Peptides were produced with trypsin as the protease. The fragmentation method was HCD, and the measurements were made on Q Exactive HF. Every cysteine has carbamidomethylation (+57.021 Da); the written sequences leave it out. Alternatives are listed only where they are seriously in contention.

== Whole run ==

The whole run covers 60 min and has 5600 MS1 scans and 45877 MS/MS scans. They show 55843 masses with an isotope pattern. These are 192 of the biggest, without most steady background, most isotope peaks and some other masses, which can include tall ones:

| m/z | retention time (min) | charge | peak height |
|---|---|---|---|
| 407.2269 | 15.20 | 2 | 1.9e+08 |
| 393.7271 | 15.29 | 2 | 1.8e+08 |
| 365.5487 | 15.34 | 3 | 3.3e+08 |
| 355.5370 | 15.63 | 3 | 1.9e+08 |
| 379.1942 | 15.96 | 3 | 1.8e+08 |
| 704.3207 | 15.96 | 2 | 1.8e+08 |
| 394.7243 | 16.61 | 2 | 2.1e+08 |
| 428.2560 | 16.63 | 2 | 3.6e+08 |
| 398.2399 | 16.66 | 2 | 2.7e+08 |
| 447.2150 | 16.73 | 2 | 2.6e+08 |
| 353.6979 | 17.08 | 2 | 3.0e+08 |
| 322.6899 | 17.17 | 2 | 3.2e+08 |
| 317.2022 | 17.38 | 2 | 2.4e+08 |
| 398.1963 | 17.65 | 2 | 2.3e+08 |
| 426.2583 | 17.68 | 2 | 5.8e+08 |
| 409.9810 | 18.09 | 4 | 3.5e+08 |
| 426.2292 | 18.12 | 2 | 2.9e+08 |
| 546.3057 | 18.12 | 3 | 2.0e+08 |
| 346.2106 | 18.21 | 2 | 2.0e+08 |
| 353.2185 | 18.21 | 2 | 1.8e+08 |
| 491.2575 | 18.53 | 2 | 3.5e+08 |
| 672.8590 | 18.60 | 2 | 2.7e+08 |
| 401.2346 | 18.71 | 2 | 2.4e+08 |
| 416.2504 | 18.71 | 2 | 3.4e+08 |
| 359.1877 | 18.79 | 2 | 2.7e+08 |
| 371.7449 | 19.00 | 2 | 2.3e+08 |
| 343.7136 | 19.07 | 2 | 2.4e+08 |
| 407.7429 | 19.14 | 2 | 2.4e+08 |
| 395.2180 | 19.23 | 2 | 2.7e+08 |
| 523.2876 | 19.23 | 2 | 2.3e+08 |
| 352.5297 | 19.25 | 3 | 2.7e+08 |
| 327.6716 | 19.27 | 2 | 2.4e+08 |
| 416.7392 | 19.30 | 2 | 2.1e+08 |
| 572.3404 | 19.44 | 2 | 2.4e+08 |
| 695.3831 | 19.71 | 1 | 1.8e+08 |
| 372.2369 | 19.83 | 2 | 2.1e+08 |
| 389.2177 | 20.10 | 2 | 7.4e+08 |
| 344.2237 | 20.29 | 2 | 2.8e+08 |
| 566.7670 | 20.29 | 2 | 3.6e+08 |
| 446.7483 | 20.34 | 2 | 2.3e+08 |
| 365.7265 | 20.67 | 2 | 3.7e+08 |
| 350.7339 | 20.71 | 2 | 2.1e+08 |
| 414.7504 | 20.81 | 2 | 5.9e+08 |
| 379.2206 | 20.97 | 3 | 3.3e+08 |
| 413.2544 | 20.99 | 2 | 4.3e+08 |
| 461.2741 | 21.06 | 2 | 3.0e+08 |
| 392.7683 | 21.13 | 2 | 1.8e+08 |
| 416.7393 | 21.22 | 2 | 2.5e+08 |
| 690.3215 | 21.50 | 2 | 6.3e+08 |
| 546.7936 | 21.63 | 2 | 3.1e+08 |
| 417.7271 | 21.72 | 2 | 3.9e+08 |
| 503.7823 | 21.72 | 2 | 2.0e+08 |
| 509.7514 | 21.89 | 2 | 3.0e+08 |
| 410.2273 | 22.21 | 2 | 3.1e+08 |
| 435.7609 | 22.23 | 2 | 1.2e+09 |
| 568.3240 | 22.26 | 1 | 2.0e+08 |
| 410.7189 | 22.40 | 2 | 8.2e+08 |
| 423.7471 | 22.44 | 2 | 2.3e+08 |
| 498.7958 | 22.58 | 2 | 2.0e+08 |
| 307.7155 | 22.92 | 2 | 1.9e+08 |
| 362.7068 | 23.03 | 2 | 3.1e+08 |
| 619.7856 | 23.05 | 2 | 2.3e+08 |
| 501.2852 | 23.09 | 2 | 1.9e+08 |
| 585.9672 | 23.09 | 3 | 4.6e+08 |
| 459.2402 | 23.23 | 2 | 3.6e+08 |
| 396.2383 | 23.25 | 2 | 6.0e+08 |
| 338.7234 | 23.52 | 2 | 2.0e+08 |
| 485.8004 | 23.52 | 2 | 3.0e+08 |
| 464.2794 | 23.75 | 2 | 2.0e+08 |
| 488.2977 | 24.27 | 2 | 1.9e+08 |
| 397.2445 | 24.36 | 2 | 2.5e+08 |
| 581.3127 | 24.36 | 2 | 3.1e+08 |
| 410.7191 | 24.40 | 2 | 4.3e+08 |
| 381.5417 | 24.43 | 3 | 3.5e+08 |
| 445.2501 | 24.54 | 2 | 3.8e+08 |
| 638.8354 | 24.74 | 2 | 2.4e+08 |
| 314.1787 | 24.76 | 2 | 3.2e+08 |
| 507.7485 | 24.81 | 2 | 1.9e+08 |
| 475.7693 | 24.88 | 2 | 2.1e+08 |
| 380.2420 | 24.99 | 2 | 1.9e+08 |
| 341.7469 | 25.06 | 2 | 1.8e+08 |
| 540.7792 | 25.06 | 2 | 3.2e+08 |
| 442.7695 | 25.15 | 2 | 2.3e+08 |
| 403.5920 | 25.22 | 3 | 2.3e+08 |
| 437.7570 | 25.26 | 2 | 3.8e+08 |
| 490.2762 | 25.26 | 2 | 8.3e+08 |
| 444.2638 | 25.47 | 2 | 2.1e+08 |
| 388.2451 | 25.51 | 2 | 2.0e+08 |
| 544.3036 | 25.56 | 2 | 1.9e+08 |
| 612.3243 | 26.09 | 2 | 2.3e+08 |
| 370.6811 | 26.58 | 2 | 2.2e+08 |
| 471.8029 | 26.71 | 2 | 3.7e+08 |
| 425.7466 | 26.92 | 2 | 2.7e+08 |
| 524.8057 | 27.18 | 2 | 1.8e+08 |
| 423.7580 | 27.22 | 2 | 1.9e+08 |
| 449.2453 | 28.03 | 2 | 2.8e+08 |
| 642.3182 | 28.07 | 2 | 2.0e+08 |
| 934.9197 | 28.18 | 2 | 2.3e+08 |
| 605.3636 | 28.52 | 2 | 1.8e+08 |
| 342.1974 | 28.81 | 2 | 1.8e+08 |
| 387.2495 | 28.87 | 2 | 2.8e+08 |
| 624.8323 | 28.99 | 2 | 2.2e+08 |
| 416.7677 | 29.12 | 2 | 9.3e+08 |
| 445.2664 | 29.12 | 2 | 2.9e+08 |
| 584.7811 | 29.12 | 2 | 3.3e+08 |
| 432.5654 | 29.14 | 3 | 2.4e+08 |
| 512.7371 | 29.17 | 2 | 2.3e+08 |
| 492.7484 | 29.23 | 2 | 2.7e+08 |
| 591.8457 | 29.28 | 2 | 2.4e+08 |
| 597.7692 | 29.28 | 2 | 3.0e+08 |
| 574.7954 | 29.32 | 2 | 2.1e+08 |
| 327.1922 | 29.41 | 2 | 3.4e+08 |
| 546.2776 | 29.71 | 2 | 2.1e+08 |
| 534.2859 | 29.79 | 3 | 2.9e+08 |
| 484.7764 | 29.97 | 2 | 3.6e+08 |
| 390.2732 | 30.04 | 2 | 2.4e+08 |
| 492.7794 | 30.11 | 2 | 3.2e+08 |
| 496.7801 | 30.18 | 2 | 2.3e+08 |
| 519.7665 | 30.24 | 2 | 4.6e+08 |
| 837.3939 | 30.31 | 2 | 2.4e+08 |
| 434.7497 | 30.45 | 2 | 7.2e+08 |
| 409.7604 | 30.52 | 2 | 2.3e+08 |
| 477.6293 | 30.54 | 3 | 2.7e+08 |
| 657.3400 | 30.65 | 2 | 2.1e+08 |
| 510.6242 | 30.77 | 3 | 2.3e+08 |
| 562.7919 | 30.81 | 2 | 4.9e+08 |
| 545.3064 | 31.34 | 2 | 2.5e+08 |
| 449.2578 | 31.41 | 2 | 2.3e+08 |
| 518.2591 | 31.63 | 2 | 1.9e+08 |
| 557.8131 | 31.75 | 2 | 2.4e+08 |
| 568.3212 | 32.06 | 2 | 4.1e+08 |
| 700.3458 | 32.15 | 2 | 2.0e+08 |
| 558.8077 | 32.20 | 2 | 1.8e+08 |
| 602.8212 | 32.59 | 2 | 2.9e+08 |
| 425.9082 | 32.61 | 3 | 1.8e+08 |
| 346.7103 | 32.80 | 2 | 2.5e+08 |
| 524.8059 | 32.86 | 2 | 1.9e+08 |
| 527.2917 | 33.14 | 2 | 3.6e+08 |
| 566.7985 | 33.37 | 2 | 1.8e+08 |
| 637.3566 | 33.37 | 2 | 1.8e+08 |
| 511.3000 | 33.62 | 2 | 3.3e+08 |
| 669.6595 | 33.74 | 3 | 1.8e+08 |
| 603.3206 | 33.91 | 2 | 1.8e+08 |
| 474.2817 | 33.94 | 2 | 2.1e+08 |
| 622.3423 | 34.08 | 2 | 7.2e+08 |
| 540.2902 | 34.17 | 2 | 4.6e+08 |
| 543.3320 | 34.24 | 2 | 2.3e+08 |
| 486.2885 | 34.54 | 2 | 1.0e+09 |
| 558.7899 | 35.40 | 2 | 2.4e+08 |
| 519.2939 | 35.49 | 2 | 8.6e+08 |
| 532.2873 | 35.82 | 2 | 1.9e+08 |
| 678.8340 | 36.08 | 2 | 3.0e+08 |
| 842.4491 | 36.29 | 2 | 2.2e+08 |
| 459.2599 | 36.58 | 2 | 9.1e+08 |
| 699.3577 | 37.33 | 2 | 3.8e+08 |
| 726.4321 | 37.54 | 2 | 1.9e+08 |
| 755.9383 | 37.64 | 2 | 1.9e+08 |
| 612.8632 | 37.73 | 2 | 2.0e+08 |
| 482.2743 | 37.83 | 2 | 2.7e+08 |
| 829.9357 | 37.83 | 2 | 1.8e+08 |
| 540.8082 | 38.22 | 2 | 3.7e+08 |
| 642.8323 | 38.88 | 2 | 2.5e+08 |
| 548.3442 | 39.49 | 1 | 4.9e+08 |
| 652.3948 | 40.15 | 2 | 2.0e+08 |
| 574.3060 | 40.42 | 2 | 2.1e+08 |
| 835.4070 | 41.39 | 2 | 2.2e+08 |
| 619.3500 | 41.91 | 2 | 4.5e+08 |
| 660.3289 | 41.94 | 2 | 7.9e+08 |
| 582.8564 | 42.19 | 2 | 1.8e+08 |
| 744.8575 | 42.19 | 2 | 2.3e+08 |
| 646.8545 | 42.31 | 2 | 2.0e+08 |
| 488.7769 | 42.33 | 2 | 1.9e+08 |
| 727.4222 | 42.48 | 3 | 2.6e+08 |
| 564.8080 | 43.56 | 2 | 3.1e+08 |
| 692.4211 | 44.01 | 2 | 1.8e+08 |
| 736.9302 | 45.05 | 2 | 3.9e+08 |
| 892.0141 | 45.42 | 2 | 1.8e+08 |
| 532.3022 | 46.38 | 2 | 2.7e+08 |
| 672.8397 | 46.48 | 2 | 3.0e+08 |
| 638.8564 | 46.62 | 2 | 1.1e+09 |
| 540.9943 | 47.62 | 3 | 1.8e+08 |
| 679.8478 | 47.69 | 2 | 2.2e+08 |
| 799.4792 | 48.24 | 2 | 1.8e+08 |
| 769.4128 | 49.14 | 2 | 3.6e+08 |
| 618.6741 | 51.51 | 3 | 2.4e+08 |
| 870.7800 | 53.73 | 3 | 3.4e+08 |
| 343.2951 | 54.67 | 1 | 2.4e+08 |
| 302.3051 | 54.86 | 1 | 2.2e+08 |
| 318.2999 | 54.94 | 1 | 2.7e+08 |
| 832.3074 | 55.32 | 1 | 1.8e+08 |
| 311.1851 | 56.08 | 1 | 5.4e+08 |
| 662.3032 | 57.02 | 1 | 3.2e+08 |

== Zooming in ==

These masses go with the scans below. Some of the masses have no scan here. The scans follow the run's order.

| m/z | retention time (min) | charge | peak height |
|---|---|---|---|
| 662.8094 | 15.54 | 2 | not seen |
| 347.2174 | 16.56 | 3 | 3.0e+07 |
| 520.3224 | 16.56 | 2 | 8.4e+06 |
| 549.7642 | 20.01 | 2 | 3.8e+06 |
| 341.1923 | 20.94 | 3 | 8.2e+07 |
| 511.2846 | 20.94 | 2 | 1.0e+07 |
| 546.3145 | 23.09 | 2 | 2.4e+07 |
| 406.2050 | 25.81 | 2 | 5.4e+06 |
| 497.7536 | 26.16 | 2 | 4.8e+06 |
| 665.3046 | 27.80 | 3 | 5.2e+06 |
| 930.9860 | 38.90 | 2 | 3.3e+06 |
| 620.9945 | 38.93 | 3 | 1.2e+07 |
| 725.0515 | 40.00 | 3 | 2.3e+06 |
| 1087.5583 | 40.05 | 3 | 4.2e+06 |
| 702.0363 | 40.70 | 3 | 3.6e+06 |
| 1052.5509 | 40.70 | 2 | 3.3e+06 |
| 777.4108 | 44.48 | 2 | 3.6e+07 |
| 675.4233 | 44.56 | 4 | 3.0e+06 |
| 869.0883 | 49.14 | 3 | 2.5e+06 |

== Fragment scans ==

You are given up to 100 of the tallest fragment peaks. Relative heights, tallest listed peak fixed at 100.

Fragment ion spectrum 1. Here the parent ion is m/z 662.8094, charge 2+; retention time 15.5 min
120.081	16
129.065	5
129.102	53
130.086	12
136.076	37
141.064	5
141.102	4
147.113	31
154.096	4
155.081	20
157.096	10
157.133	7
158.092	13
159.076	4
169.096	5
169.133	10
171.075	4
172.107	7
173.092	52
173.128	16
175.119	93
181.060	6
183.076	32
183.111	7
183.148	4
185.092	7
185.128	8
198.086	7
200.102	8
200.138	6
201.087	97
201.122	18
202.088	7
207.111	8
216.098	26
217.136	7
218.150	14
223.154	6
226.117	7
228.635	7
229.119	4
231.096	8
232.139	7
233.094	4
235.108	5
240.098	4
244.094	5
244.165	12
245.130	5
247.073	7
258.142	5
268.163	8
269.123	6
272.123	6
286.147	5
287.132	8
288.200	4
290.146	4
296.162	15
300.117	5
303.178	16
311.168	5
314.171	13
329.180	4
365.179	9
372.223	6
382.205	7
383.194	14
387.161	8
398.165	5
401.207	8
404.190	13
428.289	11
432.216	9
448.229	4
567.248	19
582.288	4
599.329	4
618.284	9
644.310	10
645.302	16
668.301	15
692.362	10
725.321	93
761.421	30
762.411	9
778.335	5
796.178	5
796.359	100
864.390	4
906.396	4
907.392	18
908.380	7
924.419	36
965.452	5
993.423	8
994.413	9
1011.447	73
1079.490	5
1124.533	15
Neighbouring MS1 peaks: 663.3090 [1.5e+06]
Likeliest peptide: EALSQAGTYNDR (very high)
Annotated peaks:
| m/z | ion |
|---|---|
| 796.36 | y7 |
| 201.09 | b2 |
| 175.12 | y1 |
| 725.32 | y6 |
| 1011.45 | y9 |
| 173.09 | a2 |
| 136.08 | Y immonium |
| 924.42 | y8 |
| 183.08 | b2-18 |
| 216.10 | internal SQ |
| 567.25 | y4 |
| 907.39 | y8-17 |
| 201.12 | internal LS |
| 173.13 | internal LS-28 |
| 668.30 | y5 |
| 296.16 | b3-18 |
| 1124.53 | y10 |
| 383.19 | b4-18 |
| 404.19 | y3 |
| 314.17 | b3 |
| 158.09 | y1-17 |
| 200.10 | internal QA |
| 185.13 | internal AL |
| 401.21 | b4 |
| 387.16 | y3-17 |
| 172.11 | internal QA-28 |
| 198.09 | internal SQ-18 |
| 157.13 | internal AL-28 |
| 183.11 | internal LS-18 |
| 129.07 | internal AG |
| 141.06 | internal GT-18 |
| 159.08 | internal GT |
| 582.29 | b6-18 |
| 329.18 | internal LSQ |
| 290.15 | y2 |

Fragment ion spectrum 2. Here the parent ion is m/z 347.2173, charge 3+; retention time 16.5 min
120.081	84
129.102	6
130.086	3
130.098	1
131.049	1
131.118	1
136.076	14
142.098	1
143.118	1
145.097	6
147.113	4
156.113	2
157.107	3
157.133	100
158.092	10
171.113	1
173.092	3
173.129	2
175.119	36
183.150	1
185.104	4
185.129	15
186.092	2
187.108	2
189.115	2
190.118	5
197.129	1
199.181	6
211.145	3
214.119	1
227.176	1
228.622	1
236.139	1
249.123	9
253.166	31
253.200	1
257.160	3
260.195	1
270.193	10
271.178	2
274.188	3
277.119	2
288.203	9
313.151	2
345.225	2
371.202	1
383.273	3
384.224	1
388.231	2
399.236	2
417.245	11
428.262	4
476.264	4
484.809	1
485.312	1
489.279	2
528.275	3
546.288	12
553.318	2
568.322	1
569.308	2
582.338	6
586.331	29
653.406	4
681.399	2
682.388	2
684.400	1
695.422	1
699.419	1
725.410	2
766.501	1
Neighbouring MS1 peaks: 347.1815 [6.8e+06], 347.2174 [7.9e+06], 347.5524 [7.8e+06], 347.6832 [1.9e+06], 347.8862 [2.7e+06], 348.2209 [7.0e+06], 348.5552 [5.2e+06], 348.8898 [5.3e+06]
Likeliest peptide: ALLRPTNVR (very high)
Annotated peaks:
| m/z | ion |
|---|---|
| 157.13 | a2 |
| 175.12 | y1 |
| 586.33 | y5 |
| 185.13 | b2 |
| 158.09 | y1-17 |
| 270.19 | internal LR |
| 199.18 | internal LL-28 |
| 428.26 | y7^2+ |
| 274.19 | y2 |
| 157.11 | y1-18 |
| 257.16 | y2-17 |
| 725.41 | y6-17 |
| 489.28 | y4 |
| 569.31 | y5-17 |
| 388.23 | y3 |
| 313.15 | internal PTN |
| 568.32 | y5-18 |
| 371.20 | y3-17 |
| 227.18 | internal LL |
| 236.14 | y4-18^2+ |
| 484.81 | y8^2+ |
| 214.12 | internal NV |

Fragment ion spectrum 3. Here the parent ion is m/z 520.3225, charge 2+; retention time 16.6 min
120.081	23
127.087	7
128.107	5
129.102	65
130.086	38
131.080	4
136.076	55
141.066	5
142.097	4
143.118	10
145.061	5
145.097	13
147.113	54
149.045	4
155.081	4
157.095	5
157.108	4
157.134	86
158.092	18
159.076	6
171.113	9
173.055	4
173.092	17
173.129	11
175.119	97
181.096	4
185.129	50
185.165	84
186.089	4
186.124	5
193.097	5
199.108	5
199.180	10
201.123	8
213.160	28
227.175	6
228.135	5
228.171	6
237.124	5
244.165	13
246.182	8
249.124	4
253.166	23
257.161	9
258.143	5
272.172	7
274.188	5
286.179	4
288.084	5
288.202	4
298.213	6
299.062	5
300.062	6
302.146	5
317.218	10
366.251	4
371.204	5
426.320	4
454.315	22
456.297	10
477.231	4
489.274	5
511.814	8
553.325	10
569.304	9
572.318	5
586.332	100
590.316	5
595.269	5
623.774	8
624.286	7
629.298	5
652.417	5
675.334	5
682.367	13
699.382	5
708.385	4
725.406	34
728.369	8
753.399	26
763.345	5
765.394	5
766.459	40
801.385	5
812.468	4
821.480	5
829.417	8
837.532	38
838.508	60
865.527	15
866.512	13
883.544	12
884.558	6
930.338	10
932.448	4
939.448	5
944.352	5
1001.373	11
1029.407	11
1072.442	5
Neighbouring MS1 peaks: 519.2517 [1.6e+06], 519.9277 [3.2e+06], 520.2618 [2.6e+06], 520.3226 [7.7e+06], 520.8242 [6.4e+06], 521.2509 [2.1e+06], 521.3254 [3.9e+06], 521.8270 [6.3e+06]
The same neutral mass as scan 2, in a different charge state and at about the same time. The peaks in common include that scan's b2, y1, y2, y4 and y5.
Likeliest peptide: ALLRPTNVR (very high)
Annotated peaks:
| m/z | ion |
|---|---|
| 586.33 | y5 |
| 175.12 | y1 |
| 157.13 | a2 |
| 185.13 | b2 |
| 766.46 | b7 |
| 837.53 | a8 |
| 725.41 | y6-17 |
| 454.32 | b4 |
| 158.09 | y1-17 |
| 865.53 | b8 |
| 257.16 | y2-17 |
| 569.30 | y5-17 |
| 511.81 | p-17^2+ |
| 298.21 | b3 |
| 274.19 | y2 |
| 371.20 | y3-17 |
| 489.27 | y4 |
| 652.42 | b6 |
| 426.32 | a4 |
| 157.11 | y1-18 |

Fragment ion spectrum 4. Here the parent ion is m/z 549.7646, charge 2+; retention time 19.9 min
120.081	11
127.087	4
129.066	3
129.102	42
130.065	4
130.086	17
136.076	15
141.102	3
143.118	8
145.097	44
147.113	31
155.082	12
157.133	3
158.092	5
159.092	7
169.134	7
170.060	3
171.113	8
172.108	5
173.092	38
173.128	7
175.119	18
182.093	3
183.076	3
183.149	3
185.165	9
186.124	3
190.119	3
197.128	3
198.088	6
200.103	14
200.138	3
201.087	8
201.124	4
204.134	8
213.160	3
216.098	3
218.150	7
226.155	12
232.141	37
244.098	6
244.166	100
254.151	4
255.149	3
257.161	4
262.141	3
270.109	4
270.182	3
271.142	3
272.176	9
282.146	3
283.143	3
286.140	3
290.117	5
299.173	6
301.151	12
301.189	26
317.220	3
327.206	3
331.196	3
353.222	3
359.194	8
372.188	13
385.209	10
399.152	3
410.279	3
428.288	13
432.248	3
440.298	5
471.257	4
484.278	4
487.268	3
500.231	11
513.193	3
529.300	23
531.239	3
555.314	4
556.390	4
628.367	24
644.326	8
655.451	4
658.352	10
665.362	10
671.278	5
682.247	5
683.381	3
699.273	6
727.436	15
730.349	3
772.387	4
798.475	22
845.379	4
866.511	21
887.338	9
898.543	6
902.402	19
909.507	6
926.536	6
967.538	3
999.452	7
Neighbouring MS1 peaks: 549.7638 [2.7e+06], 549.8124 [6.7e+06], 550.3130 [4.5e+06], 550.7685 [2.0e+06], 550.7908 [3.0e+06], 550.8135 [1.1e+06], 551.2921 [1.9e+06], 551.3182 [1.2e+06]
Likeliest peptide: VPGDENWPGK (very high)
Annotated peaks:
| m/z | ion |
|---|---|
| 129.10 | y1-18 |
| 147.11 | y1 |
| 301.19 | y3 |
| 902.40 | y8 |
| 130.09 | y1-17 |
| 226.16 | a3 |
| 500.23 | y9^2+ |
| 204.13 | y2 |
| 159.09 | W immonium |
| 169.13 | a2 |
| 999.45 | y9 |
| 845.38 | y7 |
| 254.15 | b3 |
| 197.13 | b2 |
| 487.27 | y4 |
| 730.35 | y6 |
| 186.12 | y2-18 |

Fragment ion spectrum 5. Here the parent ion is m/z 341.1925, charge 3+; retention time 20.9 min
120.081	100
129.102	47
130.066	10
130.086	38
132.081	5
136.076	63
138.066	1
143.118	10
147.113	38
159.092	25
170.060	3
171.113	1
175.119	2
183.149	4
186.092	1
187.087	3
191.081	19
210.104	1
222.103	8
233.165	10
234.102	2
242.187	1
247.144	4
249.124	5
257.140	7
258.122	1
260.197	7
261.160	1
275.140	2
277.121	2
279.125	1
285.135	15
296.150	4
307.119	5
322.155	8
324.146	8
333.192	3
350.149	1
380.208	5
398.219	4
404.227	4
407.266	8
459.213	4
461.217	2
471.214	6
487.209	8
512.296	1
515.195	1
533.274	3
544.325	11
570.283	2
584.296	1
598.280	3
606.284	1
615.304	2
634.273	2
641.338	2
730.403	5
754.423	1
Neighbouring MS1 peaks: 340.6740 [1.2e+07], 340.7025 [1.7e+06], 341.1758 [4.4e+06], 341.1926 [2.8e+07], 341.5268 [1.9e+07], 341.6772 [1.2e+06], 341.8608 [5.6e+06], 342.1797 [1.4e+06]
Likeliest peptide: KYWHFIK (very high)
Annotated peaks:
| m/z | ion |
|---|---|
| 120.08 | F immonium |
| 136.08 | Y immonium |
| 129.10 | y1-18 |
| 147.11 | y1 |
| 130.09 | y1-17 |
| 159.09 | W immonium |
| 285.14 | internal HF |
| 544.33 | y4 |
| 233.17 | internal FI-28 |
| 324.15 | internal WH |
| 322.16 | internal YW-28 |
| 487.21 | internal YWH |
| 407.27 | y3 |
| 260.20 | y2 |
| 257.14 | internal HF-28 |
| 471.21 | internal WHF |
| 730.40 | y5 |
| 398.22 | internal HFI |
| 296.15 | internal WH-28 |
| 598.28 | b4-17 |
| 615.30 | b4 |
| 275.14 | b2-17 |
| 461.22 | b3-17 |
| 584.30 | internal WHFI |
| 350.15 | internal YW |
| 261.16 | internal FI |
| 242.19 | y2-18 |

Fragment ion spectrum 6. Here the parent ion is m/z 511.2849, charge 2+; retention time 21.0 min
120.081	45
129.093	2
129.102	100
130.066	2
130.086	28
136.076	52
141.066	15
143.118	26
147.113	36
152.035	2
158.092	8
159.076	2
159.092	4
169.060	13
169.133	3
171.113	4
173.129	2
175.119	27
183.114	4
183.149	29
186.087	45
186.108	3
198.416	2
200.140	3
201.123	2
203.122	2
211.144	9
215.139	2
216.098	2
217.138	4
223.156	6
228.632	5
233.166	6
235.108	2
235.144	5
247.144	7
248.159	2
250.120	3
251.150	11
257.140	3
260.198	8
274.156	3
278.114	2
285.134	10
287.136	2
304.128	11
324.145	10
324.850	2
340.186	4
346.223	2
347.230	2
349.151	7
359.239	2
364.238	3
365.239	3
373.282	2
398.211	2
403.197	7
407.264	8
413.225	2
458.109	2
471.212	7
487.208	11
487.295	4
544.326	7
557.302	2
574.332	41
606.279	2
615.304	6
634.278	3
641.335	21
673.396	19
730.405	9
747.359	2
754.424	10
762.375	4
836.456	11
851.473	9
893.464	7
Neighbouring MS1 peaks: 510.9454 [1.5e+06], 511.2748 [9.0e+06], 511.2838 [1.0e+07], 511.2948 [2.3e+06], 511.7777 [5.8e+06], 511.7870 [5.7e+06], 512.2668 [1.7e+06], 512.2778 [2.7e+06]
The same neutral mass as scan 5, at another charge and at about the same time. Shared peaks include scan 5's b4, y1, y2, y3, y4 and y5.
Likeliest peptide: KYWHFIK (very high)
Annotated peaks:
| m/z | ion |
|---|---|
| 129.10 | y1-18 |
| 136.08 | Y immonium |
| 120.08 | F immonium |
| 147.11 | y1 |
| 130.09 | y1-17 |
| 487.21 | internal YWH |
| 730.41 | y5 |
| 260.20 | y2 |
| 407.26 | y3 |
| 471.21 | internal WHF |
| 893.46 | y6 |
| 544.33 | y4 |
| 615.30 | b4 |
| 762.38 | b5 |
| 159.09 | W immonium |
| 274.16 | b2-18 |
| 634.28 | internal YWHF |
Probable second peptide in the scan: ANYVSQALR [z=2] - y1 175.12, b2 186.09, b3 349.15, y3 359.24, y5 574.33, y6 673.40

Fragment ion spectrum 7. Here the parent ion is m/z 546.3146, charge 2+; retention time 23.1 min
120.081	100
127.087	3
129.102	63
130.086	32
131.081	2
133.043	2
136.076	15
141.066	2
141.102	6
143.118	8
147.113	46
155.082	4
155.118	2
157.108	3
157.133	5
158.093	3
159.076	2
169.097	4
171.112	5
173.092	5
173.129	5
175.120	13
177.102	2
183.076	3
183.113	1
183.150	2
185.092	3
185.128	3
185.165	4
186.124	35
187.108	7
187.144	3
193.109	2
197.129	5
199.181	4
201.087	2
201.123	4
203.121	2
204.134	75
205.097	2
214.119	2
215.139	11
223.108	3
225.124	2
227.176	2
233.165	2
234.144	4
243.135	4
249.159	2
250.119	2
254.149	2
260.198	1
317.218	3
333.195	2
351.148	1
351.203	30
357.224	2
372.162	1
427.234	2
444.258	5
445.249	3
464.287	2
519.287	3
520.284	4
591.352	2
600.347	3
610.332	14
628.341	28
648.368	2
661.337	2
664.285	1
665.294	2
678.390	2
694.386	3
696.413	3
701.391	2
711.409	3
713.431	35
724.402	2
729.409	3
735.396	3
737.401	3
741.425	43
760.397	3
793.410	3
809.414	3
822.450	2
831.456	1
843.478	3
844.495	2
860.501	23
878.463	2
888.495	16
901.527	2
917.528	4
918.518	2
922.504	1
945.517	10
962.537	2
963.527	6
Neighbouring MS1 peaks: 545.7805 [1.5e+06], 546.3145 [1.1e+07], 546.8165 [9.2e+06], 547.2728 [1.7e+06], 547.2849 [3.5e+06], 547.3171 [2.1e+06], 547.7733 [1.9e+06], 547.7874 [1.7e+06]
Likeliest peptide: RLSSPSLFGK (very high)
Annotated peaks:
| m/z | ion |
|---|---|
| 120.08 | F immonium |
| 204.13 | y2 |
| 129.10 | y1-18 |
| 147.11 | y1 |
| 741.43 | b7 |
| 186.12 | y2-18 |
| 713.43 | a7 |
| 130.09 | y1-17 |
| 351.20 | y3 |
| 628.34 | b6 |
| 860.50 | a8 |
| 888.50 | b8 |
| 610.33 | b6-18 |
| 945.52 | b9 |
| 187.11 | y2-17 |
| 173.13 | internal LS-28 |
| 444.26 | b4 |
| 201.12 | internal LS |
| 600.35 | a6 |
| 185.09 | internal SP |
| 464.29 | y4 |
| 724.40 | b7-17 |
| 648.37 | y6 |
| 205.10 | internal FG |
| 177.10 | internal FG-28 |
| 357.22 | b3 |
| 333.20 | y3-18 |
| 427.23 | b4-17 |
| 183.11 | internal LS-18 |

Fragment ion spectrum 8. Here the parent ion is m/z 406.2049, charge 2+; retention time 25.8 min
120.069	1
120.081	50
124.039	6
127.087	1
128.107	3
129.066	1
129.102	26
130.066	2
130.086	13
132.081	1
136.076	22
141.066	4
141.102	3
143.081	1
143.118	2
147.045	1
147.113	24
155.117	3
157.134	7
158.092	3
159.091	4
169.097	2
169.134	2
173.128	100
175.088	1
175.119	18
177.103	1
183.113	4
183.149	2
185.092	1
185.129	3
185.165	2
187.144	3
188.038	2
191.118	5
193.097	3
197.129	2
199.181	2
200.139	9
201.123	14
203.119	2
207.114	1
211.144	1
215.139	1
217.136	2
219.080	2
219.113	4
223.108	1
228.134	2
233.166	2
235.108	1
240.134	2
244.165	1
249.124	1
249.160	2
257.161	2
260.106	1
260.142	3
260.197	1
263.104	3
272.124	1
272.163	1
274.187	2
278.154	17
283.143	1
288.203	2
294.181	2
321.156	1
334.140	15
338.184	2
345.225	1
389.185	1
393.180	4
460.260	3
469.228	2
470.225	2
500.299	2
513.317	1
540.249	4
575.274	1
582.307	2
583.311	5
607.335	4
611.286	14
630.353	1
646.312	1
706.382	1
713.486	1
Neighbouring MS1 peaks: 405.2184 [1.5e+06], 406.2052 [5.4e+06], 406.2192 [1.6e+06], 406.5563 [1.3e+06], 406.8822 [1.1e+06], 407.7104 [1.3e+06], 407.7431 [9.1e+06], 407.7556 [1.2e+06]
Likeliest peptide: SLAFDMK (very high)
Annotated peaks:
| m/z | ion |
|---|---|
| 173.13 | a2 |
| 120.08 | F immonium |
| 129.10 | y1-18 |
| 147.11 | y1 |
| 278.15 | y2 |
| 334.14 | internal AFD |
| 201.12 | b2 |
| 611.29 | y5 |
| 130.09 | y1-17 |
| 157.13 | internal LA-28 |
| 191.12 | internal AF-28 |
| 183.11 | b2-18 |
| 393.18 | y3 |
| 540.25 | y4 |
| 219.11 | internal AF |
| 185.13 | internal LA |
| 263.10 | internal FD |
| 260.14 | y2-18 |
| 235.11 | internal FD-28 |
| 244.17 | a3 |
| 272.16 | b3 |

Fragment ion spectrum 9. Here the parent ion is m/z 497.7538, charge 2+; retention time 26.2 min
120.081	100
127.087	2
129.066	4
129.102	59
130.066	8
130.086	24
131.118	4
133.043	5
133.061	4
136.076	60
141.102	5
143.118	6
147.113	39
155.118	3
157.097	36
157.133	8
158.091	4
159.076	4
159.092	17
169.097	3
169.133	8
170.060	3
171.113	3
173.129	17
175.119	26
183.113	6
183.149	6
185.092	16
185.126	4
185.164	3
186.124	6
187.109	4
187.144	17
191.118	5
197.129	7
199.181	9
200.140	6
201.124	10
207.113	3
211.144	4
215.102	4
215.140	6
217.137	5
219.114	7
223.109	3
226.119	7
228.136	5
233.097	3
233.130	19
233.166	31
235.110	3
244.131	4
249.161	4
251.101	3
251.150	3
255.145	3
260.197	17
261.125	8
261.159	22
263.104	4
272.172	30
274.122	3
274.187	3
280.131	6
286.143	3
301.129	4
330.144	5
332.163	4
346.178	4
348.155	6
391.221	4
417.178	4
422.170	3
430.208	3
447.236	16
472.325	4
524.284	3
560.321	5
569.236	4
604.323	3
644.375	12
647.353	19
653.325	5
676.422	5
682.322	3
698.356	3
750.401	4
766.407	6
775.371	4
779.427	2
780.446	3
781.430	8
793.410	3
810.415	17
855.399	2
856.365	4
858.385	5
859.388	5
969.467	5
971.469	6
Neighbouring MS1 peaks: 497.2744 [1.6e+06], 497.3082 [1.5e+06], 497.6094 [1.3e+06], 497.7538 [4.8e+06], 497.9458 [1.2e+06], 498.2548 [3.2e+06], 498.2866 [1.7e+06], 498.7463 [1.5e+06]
Likeliest peptide: SPYSIWNK (very high)
Annotated peaks:
| m/z | ion |
|---|---|
| 136.08 | Y immonium |
| 129.10 | y1-18 |
| 147.11 | y1 |
| 157.10 | a2 |
| 130.09 | y1-17 |
| 261.16 | y2 |
| 647.35 | y5 |
| 810.42 | y6 |
| 159.09 | W immonium |
| 185.09 | b2 |
| 447.24 | y3 |
| 348.16 | b3 |
| 330.14 | b3-18 |
| 560.32 | y4 |
| 244.13 | y2-17 |
| 417.18 | b4-18 |
| 430.21 | y3-17 |
Probable second peptide in the scan: AGVLETTFR [z=2] - b2 129.07, y1 175.12, b3 228.14, y4 524.28, y5 653.33, y6 766.41

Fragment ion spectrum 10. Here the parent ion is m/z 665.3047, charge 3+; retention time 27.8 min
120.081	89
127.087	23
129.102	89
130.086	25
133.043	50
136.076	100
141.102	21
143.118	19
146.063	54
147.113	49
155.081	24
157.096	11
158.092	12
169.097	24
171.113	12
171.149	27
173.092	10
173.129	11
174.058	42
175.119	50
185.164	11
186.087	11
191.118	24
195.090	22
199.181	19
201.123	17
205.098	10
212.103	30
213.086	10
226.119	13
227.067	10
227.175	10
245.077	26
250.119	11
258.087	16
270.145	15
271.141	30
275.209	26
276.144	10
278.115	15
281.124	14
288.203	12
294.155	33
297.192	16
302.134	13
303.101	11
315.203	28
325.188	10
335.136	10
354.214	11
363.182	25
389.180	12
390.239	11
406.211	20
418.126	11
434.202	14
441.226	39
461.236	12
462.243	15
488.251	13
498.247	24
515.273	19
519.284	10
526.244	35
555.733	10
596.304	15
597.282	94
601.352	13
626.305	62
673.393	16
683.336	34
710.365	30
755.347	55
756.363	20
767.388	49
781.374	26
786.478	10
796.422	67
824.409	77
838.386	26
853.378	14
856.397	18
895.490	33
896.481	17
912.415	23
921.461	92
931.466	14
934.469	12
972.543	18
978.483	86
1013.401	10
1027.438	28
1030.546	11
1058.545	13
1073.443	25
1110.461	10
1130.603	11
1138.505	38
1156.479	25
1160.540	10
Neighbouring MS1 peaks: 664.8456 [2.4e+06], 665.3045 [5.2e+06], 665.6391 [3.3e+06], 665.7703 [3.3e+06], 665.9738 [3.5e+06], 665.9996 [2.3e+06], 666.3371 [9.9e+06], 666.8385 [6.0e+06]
Likeliest peptide: HGVFGQETCGPGGIAYGMR (very high)
Annotated peaks:
| m/z | ion |
|---|---|
| 136.08 | Y immonium |
| 597.28 | y5 |
| 921.46 | y9 |
| 129.10 | internal GV-28 |
| 120.08 | F immonium |
| 978.48 | y10 |
| 824.41 | y8 |
| 626.31 | b6 |
| 755.35 | b7 |
| 133.04 | C(cam) immonium |
| 175.12 | y1 |
| 767.39 | y7 |
| 441.23 | b4 |
| 1138.51 | y11 |
| 526.24 | y4 |
| 294.16 | b3 |
| 212.10 | internal GPG |
| 710.37 | y6 |
| 838.39 | b8-18 |
| 1073.44 | b10 |
| 363.18 | y3 |
| 498.25 | b5 |
| 155.08 | internal GP |
| 127.09 | internal GP-28 |
| 195.09 | b2 |
| 143.12 | internal GI-28 |
| 856.40 | b8 |
| 171.11 | internal GI |
| 461.24 | y9^2+ |
| 158.09 | y1-17 |
| 157.10 | internal GV |
| 186.09 | internal GQ |
| 276.14 | b3-18 |
| 205.10 | internal FG |
| 325.19 | internal PGGI |

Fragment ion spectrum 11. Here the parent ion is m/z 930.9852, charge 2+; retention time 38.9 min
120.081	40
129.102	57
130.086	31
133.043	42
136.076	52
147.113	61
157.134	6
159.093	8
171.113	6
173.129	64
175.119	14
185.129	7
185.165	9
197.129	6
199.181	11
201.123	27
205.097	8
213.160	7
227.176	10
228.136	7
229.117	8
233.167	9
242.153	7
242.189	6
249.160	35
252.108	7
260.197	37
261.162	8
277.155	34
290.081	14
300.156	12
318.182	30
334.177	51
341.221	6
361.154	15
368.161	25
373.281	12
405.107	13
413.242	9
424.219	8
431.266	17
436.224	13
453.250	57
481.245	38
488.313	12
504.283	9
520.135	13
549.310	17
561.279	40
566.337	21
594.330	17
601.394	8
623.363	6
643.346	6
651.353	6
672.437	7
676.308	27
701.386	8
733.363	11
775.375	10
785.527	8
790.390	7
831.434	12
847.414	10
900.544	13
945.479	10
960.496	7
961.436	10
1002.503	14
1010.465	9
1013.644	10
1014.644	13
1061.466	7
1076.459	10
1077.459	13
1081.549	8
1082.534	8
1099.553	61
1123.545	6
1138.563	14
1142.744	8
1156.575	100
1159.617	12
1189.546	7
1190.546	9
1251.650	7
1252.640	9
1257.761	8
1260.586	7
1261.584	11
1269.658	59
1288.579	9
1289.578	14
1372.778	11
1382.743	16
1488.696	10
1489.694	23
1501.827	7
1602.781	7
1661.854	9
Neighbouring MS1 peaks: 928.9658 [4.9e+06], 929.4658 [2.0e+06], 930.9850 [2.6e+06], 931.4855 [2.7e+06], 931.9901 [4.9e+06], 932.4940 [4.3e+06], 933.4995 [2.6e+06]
Likeliest peptide: SICEDDKLDLALDLIK (very high)
Annotated peaks:
| m/z | ion |
|---|---|
| 173.13 | a2 |
| 147.11 | y1 |
| 129.10 | y1-18 |
| 133.04 | C(cam) immonium |
| 260.20 | y2 |
| 130.09 | y1-17 |
| 201.12 | b2 |
| 361.15 | b3 |
| 900.54 | y8 |
| 1077.46 | b9 iso1 |
| 488.31 | y4 |
| 373.28 | y3 |
| 1076.46 | b9 |
| 961.44 | b8 |
| 1013.64 | y9 |
| 1488.70 | b13 |
| 1190.55 | b10 iso1 |
| 601.39 | y5 |
| 785.53 | y7 |
| 672.44 | y6 |
| 1189.55 | b10 |
| 1260.59 | b11 |
| 242.19 | y2-18 |

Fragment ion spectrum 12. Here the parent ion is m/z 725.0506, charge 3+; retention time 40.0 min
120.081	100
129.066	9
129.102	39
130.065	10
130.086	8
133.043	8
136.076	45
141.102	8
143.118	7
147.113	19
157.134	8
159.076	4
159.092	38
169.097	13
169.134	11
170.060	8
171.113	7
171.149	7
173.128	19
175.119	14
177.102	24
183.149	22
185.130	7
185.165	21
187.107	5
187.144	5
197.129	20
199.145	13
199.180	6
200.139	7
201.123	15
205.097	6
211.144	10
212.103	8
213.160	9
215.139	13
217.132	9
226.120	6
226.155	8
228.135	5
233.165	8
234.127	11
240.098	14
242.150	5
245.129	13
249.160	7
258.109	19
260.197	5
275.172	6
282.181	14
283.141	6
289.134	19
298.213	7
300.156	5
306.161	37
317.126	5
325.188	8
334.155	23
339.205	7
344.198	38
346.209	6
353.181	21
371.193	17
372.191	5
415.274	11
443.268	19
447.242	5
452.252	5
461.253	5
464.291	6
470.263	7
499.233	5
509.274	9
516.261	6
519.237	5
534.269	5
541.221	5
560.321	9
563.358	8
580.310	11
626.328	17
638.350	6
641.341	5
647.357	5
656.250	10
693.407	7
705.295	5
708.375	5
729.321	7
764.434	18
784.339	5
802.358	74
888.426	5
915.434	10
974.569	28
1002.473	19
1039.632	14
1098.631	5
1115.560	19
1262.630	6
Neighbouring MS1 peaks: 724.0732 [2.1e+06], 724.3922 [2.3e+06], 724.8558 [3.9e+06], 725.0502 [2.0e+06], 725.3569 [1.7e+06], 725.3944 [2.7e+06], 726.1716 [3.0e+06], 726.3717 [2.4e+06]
Likeliest peptide: EQLVPALGCTEPIAIAYAGAK via the M+1 peak (very high)
Annotated peaks:
| m/z | ion |
|---|---|
| 136.08 | Y immonium |
| 129.10 | y1-18 |
| 974.57 | y10 |
| 353.18 | b3-18 |
| 147.11 | y1 |
| 258.11 | b2 |
| 764.43 | y8 |
| 371.19 | b3 |
| 201.12 | y2-17 |
| 282.18 | internal PAL |
| 240.10 | b2-18 |
| 580.31 | y6 |
| 509.27 | y5 |
| 133.04 | C(cam) immonium |
| 130.09 | y1-17 |
| 200.14 | y2-18 |
| 470.26 | b4 |
| 298.21 | internal IAI |
| 339.21 | internal PALG |
| 346.21 | y4 |
| 275.17 | y3 |
| 638.35 | b6 |
| 452.25 | b4-18 |
| 499.23 | internal PALGC |
| 242.15 | internal ALG |

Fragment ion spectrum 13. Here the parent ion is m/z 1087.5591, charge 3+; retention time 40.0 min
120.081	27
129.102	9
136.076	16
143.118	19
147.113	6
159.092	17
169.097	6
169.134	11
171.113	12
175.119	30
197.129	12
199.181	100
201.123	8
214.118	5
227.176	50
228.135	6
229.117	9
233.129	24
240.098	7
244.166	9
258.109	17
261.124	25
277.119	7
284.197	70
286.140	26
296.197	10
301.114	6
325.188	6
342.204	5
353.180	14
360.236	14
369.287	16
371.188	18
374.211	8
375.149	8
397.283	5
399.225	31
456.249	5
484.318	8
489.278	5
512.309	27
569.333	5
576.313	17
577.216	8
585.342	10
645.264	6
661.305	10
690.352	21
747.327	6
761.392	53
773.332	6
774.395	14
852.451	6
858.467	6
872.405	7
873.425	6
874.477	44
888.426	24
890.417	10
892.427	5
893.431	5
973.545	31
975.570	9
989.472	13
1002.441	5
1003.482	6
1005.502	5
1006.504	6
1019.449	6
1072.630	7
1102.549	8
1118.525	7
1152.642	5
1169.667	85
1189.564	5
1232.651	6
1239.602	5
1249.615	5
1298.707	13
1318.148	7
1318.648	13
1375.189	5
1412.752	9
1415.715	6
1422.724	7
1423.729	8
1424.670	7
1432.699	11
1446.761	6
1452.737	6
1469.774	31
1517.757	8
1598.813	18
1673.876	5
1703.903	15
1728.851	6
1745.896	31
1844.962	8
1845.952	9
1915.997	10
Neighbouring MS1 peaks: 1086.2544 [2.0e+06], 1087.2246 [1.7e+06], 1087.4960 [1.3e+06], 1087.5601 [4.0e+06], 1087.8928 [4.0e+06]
Likeliest peptide: IIGIDLGTTN[+0.9840]SCVAVFEGNEPVVIANSEGKR (low); else IIGIDLGTTNSCVAVFEGNEPVVIANSEGKR via the M+1 peak (very low)
Deamidation and a 13C precursor both add about 1 Da.
Annotated peaks (top candidate):
| m/z | ion |
|---|---|
| 199.18 | a2 |
| 1169.67 | y11 |
| 284.20 | b3 |
| 761.39 | y7 |
| 227.18 | b2 |
| 874.48 | y8 |
| 399.23 | internal IGID |
| 973.55 | y9 |
| 1469.77 | y14 |
| 1745.90 | y16 |
| 175.12 | y1 |
| 512.31 | b5 |
| 120.08 | F immonium |
| 286.14 | internal GID |
| 690.35 | y6 |
| 143.12 | internal IG-28 |
| 1598.81 | y15 |
| 576.31 | y5 |
| 369.29 | a4 |
| 360.24 | y3 |
| 1318.65 | y25^2+ |
| 1298.71 | y12 |
| 197.13 | internal PV |
| 171.11 | internal IG |
| 1432.70 | y27^2+ |
| 169.13 | internal PV-28 |
| 1916.00 | y18 |
| 296.20 | internal PVV |
| 585.34 | y11^2+ |
| 1845.95 | y17 iso1 |
| 1412.75 | y13 |
| 229.12 | internal ID |
| 375.15 | internal GTTN[+0.9840] |
| 201.12 | internal ID-28 |
| 484.32 | a5 |
| 1517.76 | y29^2+ |
| 1844.96 | y17 |
| 277.12 | internal FE |
| 1728.85 | y16-17 |
| 1452.74 | y14-17 |
| 301.11 | internal EGN |
| 1152.64 | y11-17 |
| 342.20 | internal IDL |
| 1375.19 | y26^2+ |
| 489.28 | y4 |
| 397.28 | b4 |
| 1239.60 | y23^2+ |

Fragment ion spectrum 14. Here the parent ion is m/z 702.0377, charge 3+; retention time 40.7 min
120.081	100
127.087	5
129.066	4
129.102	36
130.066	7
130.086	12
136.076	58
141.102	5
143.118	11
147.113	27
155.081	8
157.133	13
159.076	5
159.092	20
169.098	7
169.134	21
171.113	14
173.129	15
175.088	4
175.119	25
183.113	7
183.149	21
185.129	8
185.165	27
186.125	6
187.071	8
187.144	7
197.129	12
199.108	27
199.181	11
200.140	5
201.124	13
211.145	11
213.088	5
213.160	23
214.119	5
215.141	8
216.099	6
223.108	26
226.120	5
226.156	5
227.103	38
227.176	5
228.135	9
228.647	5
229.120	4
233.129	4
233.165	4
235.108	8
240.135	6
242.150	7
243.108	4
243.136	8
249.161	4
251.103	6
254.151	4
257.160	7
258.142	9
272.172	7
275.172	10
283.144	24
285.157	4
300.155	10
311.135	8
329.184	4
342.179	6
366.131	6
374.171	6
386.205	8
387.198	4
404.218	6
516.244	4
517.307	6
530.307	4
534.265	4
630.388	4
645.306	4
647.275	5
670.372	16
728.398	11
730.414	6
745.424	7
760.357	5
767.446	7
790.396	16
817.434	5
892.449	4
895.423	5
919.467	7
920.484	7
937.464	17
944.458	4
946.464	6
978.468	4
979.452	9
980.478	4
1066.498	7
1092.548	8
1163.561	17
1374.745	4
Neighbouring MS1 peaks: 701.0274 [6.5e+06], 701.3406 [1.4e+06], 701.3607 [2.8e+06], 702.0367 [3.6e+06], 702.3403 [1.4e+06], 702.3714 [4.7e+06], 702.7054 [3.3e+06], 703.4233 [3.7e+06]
Likeliest peptide: LVLNTFGPVPEFSGEIEQK (very high)
Annotated peaks:
| m/z | ion |
|---|---|
| 120.08 | F immonium |
| 129.10 | y1-18 |
| 185.17 | a2 |
| 147.11 | y1 |
| 213.16 | b2 |
| 1163.56 | y10 |
| 937.46 | y8 |
| 790.40 | y7 |
| 130.09 | y1-17 |
| 728.40 | b7-17 |
| 300.16 | internal GEI |
| 275.17 | y2 |
| 258.14 | y2-17 |
| 386.21 | y3-18 |
| 1066.50 | y9 |
| 745.42 | b7 |
| 257.16 | y2-18 |
| 374.17 | internal PEF |
| 404.22 | y3 |
| 329.18 | internal LNT |
| 254.15 | internal GPV |

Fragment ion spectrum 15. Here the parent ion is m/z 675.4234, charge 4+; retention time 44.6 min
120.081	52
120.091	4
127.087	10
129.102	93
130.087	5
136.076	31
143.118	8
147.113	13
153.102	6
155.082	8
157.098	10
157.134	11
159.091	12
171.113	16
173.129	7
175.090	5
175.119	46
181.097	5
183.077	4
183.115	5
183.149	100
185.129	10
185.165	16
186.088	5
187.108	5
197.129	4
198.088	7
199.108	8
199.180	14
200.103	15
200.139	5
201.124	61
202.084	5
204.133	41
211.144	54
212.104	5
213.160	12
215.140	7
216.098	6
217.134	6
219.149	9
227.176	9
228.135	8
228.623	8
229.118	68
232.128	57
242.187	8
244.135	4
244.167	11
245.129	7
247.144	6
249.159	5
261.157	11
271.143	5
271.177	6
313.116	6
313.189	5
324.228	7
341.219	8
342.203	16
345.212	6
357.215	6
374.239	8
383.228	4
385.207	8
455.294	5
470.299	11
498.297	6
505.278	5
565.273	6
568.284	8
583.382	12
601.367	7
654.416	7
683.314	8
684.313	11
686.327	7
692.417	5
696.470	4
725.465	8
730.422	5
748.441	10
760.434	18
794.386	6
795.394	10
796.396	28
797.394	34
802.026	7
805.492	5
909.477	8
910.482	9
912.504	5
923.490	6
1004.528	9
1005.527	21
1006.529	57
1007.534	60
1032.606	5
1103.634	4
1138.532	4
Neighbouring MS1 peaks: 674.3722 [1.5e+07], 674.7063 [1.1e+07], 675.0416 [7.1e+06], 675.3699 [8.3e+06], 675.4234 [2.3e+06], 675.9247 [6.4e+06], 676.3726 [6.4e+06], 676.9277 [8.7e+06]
Likeliest peptide: IKDLILAQSNPTLALLIRPAGVIIR (high)
Annotated peaks:
| m/z | ion |
|---|---|
| 175.12 | y1 |
| 583.38 | b5 |
| 470.30 | b4 |
| 242.19 | b2 |
| 725.47 | y7 |
| 802.03 | y15^2+ |
| 357.22 | b3 |
| 271.18 | y2-17 |
| 696.47 | b6 |

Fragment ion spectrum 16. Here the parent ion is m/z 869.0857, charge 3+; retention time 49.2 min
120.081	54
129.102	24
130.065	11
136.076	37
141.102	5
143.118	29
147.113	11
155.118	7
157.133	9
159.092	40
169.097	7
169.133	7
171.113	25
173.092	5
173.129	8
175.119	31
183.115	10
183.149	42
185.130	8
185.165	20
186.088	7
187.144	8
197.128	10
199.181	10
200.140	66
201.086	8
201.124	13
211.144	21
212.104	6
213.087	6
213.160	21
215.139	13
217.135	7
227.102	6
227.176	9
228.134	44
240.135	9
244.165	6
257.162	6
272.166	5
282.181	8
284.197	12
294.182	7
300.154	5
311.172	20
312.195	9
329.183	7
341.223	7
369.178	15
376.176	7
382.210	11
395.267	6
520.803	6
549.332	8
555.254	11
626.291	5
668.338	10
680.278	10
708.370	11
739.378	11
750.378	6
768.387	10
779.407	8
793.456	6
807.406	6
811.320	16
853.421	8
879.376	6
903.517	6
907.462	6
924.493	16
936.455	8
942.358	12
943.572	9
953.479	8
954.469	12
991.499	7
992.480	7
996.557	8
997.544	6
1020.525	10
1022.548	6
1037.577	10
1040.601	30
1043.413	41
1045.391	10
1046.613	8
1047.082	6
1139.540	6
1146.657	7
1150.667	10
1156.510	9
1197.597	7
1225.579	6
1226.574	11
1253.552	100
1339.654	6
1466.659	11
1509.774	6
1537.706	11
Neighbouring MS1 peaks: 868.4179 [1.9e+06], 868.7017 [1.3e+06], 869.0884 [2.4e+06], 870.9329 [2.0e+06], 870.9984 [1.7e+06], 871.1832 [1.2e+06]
Likeliest peptide: none found

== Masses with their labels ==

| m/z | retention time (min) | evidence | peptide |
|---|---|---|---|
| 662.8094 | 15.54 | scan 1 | EALSQAGTYNDR |
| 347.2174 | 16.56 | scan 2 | ALLRPTNVR |
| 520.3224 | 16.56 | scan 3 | ALLRPTNVR |
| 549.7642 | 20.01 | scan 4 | VPGDENWPGK |
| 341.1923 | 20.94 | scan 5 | KYWHFIK |
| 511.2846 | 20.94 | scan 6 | KYWHFIK |
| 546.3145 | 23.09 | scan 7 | RLSSPSLFGK |
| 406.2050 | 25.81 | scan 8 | SLAFDMK |
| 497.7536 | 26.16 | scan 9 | SPYSIWNK |
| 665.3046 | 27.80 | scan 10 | HGVFGQETCGPGGIAYGMR |
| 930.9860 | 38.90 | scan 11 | SICEDDKLDLALDLIK |
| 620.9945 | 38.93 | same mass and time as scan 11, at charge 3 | SICEDDKLDLALDLIK |
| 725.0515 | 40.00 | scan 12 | EQLVPALGCTEPIAIAYAGAK via the M+1 peak |
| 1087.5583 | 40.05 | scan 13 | IIGIDLGTTN[+0.9840]SCVAVFEGNEPVVIANSEGKR (uncertain) |
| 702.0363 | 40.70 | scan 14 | LVLNTFGPVPEFSGEIEQK |
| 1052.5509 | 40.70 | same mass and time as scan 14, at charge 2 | LVLNTFGPVPEFSGEIEQK |
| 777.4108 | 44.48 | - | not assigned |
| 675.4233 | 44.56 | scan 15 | IKDLILAQSNPTLALLIRPAGVIIR |
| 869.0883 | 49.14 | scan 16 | not assigned |